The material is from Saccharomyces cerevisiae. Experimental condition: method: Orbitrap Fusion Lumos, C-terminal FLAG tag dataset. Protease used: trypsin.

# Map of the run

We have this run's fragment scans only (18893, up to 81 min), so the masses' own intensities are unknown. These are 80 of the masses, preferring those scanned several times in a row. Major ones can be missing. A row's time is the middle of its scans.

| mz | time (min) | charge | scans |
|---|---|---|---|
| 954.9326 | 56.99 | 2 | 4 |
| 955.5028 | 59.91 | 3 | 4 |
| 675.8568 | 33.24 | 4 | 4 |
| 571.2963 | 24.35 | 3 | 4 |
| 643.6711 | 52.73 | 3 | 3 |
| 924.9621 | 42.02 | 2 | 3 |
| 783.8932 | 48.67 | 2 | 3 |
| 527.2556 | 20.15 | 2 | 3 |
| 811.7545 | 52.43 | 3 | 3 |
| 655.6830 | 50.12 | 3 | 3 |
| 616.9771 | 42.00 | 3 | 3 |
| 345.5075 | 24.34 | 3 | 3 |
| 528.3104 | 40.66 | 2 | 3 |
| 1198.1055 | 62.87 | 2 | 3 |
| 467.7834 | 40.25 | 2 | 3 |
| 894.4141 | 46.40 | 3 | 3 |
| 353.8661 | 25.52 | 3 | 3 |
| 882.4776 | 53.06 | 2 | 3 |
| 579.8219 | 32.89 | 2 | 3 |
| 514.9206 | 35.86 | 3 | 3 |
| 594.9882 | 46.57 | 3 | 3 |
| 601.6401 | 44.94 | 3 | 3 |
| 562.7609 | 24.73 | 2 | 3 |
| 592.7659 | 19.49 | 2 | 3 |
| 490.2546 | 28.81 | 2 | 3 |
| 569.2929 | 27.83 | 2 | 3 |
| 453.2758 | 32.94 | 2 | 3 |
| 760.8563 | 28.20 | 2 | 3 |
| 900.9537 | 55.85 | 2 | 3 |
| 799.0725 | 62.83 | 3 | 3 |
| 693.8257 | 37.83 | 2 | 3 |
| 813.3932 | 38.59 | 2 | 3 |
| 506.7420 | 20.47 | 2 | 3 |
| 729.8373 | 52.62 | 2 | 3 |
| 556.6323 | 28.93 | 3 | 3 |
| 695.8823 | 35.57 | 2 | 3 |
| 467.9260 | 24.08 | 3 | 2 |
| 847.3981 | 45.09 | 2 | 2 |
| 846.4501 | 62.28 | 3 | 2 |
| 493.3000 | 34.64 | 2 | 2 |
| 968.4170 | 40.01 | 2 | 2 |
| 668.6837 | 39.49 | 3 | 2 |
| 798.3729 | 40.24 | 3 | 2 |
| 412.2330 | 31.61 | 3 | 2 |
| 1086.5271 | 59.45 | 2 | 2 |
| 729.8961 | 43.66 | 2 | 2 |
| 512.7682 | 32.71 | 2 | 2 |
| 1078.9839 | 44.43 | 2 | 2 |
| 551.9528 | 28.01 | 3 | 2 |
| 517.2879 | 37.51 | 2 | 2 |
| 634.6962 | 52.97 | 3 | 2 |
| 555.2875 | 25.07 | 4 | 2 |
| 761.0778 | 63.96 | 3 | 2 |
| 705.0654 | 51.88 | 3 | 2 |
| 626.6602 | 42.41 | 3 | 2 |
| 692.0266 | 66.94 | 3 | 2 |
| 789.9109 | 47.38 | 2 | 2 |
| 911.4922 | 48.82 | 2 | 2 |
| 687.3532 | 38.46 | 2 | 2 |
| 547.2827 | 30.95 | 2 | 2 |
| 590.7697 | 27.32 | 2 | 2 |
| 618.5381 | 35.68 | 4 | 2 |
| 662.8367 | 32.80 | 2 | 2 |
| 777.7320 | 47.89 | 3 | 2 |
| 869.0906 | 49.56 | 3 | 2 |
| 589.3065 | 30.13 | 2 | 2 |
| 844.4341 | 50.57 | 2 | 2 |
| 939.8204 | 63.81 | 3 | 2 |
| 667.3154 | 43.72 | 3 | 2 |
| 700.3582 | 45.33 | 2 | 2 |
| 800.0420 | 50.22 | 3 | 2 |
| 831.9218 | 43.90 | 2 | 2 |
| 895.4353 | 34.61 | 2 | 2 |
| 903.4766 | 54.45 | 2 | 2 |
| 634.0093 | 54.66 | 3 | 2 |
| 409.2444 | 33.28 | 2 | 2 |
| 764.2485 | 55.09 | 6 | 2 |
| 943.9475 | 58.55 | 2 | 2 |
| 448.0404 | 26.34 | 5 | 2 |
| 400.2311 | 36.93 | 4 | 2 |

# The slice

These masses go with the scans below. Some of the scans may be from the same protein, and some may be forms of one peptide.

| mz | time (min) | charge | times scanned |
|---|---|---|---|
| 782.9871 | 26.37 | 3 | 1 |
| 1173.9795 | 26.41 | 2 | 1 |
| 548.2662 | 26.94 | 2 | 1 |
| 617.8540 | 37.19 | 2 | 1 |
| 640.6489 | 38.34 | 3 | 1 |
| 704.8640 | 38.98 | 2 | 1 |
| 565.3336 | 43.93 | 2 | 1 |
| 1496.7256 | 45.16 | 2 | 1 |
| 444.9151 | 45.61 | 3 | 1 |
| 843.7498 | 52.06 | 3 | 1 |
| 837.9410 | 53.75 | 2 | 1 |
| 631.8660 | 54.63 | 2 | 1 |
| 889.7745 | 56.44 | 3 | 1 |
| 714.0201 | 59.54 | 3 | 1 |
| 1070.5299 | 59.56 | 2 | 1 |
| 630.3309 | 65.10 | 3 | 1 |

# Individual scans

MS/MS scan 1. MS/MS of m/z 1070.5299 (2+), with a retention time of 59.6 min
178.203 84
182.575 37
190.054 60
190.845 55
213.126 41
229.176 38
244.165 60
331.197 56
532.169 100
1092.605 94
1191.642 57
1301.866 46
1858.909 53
Best match: [Acetyl]-M[Oxidation]DSTGASQIVSALDVIYSPK (fairly confident)
From: Protein MSN5 (MSN5, P52918)
Fragment assignments:
b1	190.054
y2	244.165
y3	331.197
b5-H2O	532.169
y10	1092.605
y11	1191.642

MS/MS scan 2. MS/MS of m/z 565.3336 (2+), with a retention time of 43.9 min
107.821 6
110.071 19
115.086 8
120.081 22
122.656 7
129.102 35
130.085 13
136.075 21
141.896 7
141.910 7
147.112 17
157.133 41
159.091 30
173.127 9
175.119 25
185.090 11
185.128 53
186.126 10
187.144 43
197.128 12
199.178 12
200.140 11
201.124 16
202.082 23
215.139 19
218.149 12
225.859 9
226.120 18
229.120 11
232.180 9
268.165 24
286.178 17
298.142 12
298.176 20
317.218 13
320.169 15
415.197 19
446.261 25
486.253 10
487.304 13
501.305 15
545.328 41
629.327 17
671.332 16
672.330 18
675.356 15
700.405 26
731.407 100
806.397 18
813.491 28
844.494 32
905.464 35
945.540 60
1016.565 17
Best match: LATLWVEVAK (confident)
From: Protein MSN5 (MSN5, P52918)
Fragment assignments:
y1-H2O	129.102
y1-NH3	130.085
y1	147.112
a2	157.133
imm. W	159.091
b2	185.128
internal TL-CO	187.144
internal TL-H2O	197.128
y2-H2O	200.140
y2-NH3	201.124
internal TL	215.139
y2	218.149
internal VE	229.120
b3-H2O	268.165
b3	286.178
y3	317.218
internal WVE	415.197
y4	446.261
y5	545.328
y6	731.407
y7	844.494
y8	945.540
y9	1016.565

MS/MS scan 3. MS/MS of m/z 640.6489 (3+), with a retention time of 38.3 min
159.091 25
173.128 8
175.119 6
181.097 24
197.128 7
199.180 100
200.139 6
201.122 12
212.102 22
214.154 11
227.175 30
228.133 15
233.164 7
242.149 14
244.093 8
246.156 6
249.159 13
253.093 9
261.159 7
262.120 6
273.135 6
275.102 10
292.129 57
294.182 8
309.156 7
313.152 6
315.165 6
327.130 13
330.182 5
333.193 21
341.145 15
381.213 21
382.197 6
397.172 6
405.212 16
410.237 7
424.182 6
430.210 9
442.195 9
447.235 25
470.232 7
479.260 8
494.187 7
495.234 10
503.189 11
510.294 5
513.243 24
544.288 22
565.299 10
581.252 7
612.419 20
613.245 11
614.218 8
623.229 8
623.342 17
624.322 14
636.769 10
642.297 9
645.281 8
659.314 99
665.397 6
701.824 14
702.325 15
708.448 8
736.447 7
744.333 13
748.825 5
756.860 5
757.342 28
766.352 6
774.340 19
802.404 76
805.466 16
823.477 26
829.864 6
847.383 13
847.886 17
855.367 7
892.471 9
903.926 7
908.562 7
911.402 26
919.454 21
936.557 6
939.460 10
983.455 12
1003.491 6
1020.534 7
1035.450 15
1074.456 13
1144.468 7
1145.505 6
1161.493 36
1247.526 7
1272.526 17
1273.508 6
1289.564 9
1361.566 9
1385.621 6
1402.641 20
Best match: LLYQLQSYHDPDNWK (confident)
From: Protein MSN5 (MSN5, P52918)
Fragment assignments:
imm. W	159.091
a2	199.180
b2	227.175
internal PDN	327.130
y2	333.193
internal LYQ	405.212
y3-NH3	430.210
y3	447.235
internal SYHD	503.189
y9++	581.252
y10-NH3++	636.769
y10++	645.281
y5	659.314
y11++	701.824
y11++ M+1	702.325
y12-NH3++	757.342
y6	774.340
y13++	847.383
y13++ M+1	847.886
y14++	903.926
y7	911.402
y8	1074.456
y9-NH3	1144.468
y9	1161.493
y10-NH3	1272.526
y10	1289.564
y11-NH3	1385.621
y11	1402.641

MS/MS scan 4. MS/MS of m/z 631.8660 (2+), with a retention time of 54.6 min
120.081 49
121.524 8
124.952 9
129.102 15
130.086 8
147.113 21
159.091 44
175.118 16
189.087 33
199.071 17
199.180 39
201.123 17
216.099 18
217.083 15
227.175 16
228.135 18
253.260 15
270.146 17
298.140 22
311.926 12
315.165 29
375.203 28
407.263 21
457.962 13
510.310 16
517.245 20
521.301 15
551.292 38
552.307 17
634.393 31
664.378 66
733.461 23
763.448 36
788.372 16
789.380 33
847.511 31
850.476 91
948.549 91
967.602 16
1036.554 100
Best match: ILWSVLTQFR (confident)
From: Ceramide synthase LAC1 (LAC1, P28496)
Fragment assignments:
imm. F	120.081
imm. W	159.091
y1	175.118
a2	199.180
b2	227.175
y4	551.292
y5	664.378
y6	763.448
y7	850.476
y8	1036.554

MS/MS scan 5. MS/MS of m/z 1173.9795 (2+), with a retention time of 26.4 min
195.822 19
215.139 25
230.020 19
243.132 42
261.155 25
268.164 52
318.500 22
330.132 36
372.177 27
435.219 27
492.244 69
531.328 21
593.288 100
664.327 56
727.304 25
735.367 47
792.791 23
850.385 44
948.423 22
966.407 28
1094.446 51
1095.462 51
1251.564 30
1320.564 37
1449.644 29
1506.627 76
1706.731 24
Best match: LESEYEMDNNSSTSSPNSNNK (tentative)
From: Inhibitory regulator protein IRA2 (IRA2, P19158), if the peptide is right
Fragment assignments:
a2	215.139
b2	243.132
y2	261.155
y9	948.423

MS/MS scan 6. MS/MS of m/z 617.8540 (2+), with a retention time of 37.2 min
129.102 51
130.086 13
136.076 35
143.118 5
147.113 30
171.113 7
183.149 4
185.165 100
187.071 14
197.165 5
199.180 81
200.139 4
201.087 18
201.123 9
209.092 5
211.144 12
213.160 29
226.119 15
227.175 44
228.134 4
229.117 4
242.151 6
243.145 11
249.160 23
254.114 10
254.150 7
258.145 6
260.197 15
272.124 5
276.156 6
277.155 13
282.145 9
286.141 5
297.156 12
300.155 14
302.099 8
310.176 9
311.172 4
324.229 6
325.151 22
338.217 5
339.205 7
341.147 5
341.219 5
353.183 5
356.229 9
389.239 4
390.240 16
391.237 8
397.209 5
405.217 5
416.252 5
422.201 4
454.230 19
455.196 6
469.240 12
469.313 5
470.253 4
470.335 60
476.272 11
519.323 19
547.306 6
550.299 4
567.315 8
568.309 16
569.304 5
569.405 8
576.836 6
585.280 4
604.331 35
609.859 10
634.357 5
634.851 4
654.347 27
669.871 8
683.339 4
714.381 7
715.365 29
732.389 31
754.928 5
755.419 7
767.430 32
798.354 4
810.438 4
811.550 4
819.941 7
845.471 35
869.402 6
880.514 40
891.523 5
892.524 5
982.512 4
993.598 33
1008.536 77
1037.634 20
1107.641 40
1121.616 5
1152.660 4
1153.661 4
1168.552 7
Best match: LIYLQGASLEK (confident)
From: tRNA wybutosine-synthesizing protein 2 (TRM12, Q04235)
Fragment assignments:
y1-H2O	129.102
y1-NH3	130.086
imm. Y	136.076
y1	147.113
a2	199.180
b2	227.175
y2-H2O	258.145
y2	276.156
y3	389.239
b3	390.240
y4	476.272
y5	547.306
y6	604.331
y7-H2O	714.381
y7-NH3	715.365
y7	732.389
y8	845.471
y9	1008.536
y10	1121.616
Further peaks fit a co-eluting peptide: KNILLSIGSYK [z=2] - b2 243.145, y2 310.176, b3 356.229, y3 397.209, y4 454.230, b4 469.313, y5 567.315, y6 654.347, y7 767.430, y8 880.514, y9 993.598, y10 1107.641

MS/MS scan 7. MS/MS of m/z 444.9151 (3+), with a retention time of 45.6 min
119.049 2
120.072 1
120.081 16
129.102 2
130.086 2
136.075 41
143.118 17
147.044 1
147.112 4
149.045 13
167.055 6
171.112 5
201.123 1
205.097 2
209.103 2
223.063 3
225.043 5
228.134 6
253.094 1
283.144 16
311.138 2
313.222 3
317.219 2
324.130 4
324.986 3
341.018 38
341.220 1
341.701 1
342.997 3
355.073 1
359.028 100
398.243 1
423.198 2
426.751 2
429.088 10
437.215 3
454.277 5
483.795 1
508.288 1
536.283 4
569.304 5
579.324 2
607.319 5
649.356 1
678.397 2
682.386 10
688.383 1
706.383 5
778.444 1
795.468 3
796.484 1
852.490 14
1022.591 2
Best match: YFGLGLLDHAVK (confident)
From: Protein MSN5 (MSN5, P52918)
Fragment assignments:
imm. F	120.081
y1-H2O	129.102
y1-NH3	130.086
imm. Y	136.075
y1	147.112
internal GLG	228.134
a2	283.144
b2	311.138
y3	317.219
internal DHA	324.130
internal GLGL	341.220
y6++	341.701
y7++	398.243
internal DHAV	423.198
y8++	426.751
internal LDHA	437.215
y4	454.277
y5	569.304
y6	682.386
y7-NH3	778.444
y7	795.468
y8	852.490
y10	1022.591

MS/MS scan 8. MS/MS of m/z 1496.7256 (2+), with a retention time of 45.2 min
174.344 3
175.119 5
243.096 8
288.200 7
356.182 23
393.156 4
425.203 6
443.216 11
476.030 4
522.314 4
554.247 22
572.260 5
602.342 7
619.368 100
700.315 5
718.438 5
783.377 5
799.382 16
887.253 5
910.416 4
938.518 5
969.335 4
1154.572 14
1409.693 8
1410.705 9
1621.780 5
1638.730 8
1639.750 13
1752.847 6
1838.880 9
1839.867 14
Best match: [Acetyl]-AELSEQVQNLSINDNNENGYVPPHLR (confident)
From: ATP-dependent RNA helicase DED1 (DED1, P06634)
Fragment assignments:
y1	175.119
b2	243.096
y2	288.200
b3	356.182
b4-H2O	425.203
b4	443.216
y4	522.314
b5-H2O	554.247
b5	572.260
y5-NH3	602.342
y5	619.368
b6	700.315
y6	718.438
b7	799.382
b8-NH3	910.416
y8	938.518
b10	1154.572
y12	1409.693
y12 M+1	1410.705
y16	1838.880

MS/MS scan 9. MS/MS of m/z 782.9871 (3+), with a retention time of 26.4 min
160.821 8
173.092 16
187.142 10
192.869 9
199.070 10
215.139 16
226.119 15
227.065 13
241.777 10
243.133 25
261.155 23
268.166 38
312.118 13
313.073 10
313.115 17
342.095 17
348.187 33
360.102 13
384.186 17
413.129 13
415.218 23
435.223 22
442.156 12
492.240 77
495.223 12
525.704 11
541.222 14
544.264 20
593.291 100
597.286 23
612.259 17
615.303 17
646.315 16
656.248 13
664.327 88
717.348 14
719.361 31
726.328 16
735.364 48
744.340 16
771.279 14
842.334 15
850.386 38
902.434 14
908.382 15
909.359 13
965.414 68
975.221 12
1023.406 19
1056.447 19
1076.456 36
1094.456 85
Best match: LESEYEMDNNSSTSSPNSNNK (tentative)
From: Inhibitory regulator protein IRA2 (IRA2, P19158), if the peptide is right
Fragment assignments:
a2	215.139
b2	243.133
y2	261.155

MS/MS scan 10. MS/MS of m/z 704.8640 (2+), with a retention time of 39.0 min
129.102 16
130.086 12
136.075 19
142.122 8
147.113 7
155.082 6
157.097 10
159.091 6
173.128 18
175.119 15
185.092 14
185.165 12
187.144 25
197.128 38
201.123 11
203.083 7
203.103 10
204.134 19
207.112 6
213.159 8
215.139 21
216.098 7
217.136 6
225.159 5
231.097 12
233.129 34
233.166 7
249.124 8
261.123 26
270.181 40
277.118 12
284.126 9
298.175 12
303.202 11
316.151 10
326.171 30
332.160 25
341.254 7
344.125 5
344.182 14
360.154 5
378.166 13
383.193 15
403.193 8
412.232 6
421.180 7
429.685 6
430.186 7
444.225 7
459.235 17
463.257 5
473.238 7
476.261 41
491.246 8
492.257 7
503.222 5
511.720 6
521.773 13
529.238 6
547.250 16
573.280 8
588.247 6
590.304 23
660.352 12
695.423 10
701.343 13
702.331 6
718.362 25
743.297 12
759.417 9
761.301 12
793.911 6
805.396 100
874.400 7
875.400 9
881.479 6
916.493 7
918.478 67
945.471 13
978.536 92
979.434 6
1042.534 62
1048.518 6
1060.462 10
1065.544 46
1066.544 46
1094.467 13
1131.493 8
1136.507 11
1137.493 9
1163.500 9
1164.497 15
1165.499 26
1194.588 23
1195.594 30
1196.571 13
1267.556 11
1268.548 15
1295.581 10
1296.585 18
Best match: LTEFLSQNPGFR (confident)
From: tRNA wybutosine-synthesizing protein 2 (TRM12, Q04235)
Fragment assignments:
y1	175.119
a2	187.144
b2-H2O	197.128
b2	215.139
b3-H2O	326.171
b3	344.182
internal TEF-H2O	360.154
internal TEF	378.166
y4-NH3	459.235
a4	463.257
b4-H2O	473.238
y4	476.261
b4	491.246
y5-NH3	573.280
y5	590.304
y6	718.362
y7	805.396
y8	918.478
y9-NH3	1048.518
y9	1065.544
y9 M+1	1066.544
y10	1194.588
y10 M+1	1195.594

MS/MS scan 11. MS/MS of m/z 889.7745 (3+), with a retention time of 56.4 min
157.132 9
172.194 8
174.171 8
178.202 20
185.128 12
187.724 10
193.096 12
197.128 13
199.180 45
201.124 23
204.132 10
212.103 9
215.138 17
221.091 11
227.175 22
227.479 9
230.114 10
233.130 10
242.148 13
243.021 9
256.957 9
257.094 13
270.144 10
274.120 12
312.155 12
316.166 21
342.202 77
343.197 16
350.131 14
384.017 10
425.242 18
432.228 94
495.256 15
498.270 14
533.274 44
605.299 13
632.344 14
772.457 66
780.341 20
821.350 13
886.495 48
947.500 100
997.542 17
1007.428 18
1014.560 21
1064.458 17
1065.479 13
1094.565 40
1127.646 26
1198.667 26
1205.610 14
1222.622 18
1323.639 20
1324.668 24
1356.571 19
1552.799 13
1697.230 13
Best match: LC[Carbamidomethyl]SESPFWGYEIALQNPTNSILK (confident)
From: Protein MSN5 (MSN5, P52918)
Fragment assignments:
b2	274.120
y7	772.457
b7	821.350
y8	886.495
y17++	997.542
b8	1007.428
y9	1014.560
b9	1064.458
y10	1127.646
y11	1198.667
b11	1356.571

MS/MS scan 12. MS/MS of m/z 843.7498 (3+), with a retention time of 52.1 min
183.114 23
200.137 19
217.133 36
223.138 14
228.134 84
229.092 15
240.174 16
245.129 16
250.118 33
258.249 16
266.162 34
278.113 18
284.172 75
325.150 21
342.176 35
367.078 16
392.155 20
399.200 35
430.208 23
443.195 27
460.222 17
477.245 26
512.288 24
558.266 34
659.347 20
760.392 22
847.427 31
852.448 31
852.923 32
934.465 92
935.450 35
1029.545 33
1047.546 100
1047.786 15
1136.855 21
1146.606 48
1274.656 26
Best match: LNNYFSSPFGQQVLSSTFLDHK (confident)
From: Protein MSN5 (MSN5, P52918)
Fragment assignments:
a2	200.137
internal PF-CO	217.133
b2	228.134
internal NN	229.092
internal PF	245.129
internal NY-CO	250.118
y2-H2O	266.162
internal NY	278.113
y2	284.172
b3-NH3	325.150
b3	342.176
internal NNY	392.155
y3	399.200
internal PFGQ	430.208
y4	512.288
internal PFGQQ	558.266
y5	659.347
y6	760.392
y7	847.427
y15++	852.448
y8	934.465
y9-H2O	1029.545
y9	1047.546
y10	1146.606
y11	1274.656

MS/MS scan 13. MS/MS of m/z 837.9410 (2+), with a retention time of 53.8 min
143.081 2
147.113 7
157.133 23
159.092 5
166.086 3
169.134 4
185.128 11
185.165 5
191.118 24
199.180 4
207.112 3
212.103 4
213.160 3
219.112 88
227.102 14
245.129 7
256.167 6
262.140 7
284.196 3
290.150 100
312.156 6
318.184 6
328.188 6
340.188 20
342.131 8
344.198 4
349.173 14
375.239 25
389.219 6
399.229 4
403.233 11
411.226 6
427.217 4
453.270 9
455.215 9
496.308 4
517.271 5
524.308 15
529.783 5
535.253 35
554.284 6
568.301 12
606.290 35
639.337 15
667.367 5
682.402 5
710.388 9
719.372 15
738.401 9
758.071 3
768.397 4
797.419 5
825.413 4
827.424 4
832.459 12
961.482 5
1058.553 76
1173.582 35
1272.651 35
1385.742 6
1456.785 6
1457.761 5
Best match: FAAIVDPELLAWSDK (confident)
From: Protein MSN5 (MSN5, P52918)
Fragment assignments:
internal AA	143.081
y1	147.113
internal AI-CO	157.133
imm. W	159.092
internal AI	185.128
internal IV-CO	185.165
a2	191.118
internal IV	213.160
b2	219.112
internal PE	227.102
internal AAI	256.167
y2	262.140
internal AIV	284.196
b3	290.150
internal VDP	312.156
internal IVD	328.188
internal PEL	340.188
internal DPE	342.131
y3	349.173
a4	375.239
b4	403.233
internal PELL	453.270
internal DPEL	455.215
internal PELLA	524.308
y9++	529.783
y4	535.253
y5	606.290
internal PELLAW	710.388
y6	719.372
b8-H2O	825.413
y7	832.459
y9	1058.553
y10	1173.582
y11	1272.651
y12	1385.742
y13	1456.785

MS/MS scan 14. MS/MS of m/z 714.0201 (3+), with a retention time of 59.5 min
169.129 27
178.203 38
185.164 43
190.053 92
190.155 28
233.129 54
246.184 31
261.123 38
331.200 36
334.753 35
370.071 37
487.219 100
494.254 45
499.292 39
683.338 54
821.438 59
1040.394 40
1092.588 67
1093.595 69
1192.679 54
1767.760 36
Same neutral mass as scan 1, at another charge and at about the same time. The peaks in common include that scan's b1, y3 and y10.
Best match: [Acetyl]-M[Oxidation]DSTGASQIVSALDVIYSPK (fairly confident)
From: Protein MSN5 (MSN5, P52918)
Fragment assignments:
b1	190.053
y3	331.200
y4	494.254
y7	821.438
y10	1092.588
y10 M+1	1093.595

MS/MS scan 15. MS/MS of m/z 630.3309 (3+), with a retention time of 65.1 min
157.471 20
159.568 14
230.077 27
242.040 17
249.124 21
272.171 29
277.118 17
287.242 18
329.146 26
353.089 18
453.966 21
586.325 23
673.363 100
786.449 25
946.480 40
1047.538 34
Best match: NDVLSSLLTC[Carbamidomethyl]LSSNIPR (confident)
From: Protein MSN5 (MSN5, P52918)
Fragment assignments:
b2	230.077
y2	272.171
b3	329.146
y5	586.325
y6	673.363
y7	786.449
y8	946.480
y9	1047.538

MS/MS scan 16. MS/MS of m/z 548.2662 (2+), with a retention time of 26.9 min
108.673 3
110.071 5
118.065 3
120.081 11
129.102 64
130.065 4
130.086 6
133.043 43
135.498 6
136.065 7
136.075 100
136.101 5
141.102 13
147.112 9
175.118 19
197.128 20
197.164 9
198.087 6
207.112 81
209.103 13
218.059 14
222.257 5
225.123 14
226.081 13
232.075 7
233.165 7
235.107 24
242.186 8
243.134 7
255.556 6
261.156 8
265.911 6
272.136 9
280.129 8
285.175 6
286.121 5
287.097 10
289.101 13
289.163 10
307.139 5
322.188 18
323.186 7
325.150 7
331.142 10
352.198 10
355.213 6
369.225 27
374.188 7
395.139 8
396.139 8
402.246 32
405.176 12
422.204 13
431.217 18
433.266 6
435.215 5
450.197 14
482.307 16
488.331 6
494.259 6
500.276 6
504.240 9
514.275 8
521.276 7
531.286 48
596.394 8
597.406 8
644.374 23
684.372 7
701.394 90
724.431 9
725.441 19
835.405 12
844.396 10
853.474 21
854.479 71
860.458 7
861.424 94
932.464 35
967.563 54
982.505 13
Best match: YAC[Carbamidomethyl]GIELNR (confident)
From: Protein MSN5 (MSN5, P52918)
Fragment assignments:
imm. C(cam)	133.043
imm. Y	136.075
y1	175.118
a2	207.112
internal C[Carbamidomethyl]G	218.059
internal IE-H2O	225.123
internal AC[Carbamidomethyl]	232.075
b2	235.107
internal IE	243.134
y2-NH3	272.136
y2	289.163
internal C[Carbamidomethyl]GI	331.142
b3	395.139
y3	402.246
y7++	431.217
y4	531.286
y5	644.374
y6-NH3	684.372
y6	701.394
y7-NH3	844.396
y7	861.424
y8	932.464

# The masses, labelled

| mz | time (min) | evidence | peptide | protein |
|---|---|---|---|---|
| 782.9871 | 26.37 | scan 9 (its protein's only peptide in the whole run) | LESEYEMDNNSSTSSPNSNNK (uncertain) | IRA2, if the peptide is right (rests on one peptide) |
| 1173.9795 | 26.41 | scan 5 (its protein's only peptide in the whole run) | LESEYEMDNNSSTSSPNSNNK (uncertain) | IRA2, if the peptide is right (rests on one peptide) |
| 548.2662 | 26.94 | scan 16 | YAC[Carbamidomethyl]GIELNR | MSN5 |
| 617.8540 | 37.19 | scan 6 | LIYLQGASLEK | TRM12 |
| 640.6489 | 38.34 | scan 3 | LLYQLQSYHDPDNWK | MSN5 |
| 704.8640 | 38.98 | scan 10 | LTEFLSQNPGFR | TRM12 |
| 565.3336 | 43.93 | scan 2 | LATLWVEVAK | MSN5 |
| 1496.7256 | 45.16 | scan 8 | [Acetyl]-AELSEQVQNLSINDNNENGYVPPHLR | DED1 |
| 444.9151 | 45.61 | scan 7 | YFGLGLLDHAVK | MSN5 |
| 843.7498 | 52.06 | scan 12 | LNNYFSSPFGQQVLSSTFLDHK | MSN5 |
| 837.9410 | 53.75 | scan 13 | FAAIVDPELLAWSDK | MSN5 |
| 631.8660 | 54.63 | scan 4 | ILWSVLTQFR | LAC1 |
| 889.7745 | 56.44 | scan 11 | LC[Carbamidomethyl]SESPFWGYEIALQNPTNSILK | MSN5 |
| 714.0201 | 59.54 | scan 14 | [Acetyl]-M[Oxidation]DSTGASQIVSALDVIYSPK | MSN5 |
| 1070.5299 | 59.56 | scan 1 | [Acetyl]-M[Oxidation]DSTGASQIVSALDVIYSPK | MSN5 |
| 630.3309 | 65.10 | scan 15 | NDVLSSLLTC[Carbamidomethyl]LSSNIPR | MSN5 |

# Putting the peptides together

- Scans 1, 2, 3, 7, 11, 12, 13, 14, 15 and 16: 9 peptides of Protein MSN5 (MSN5, P52918). These scans cover residues 1-20, 38-72, 109-118, 262-278, 476-497, 614-622, 677-691 and 794-808 of its 1224 residues.
- Scans 6 and 10: 2 peptides of tRNA wybutosine-synthesizing protein 2 (TRM12, Q04235). These scans cover residues 343-354 and 378-388 of its 462 residues.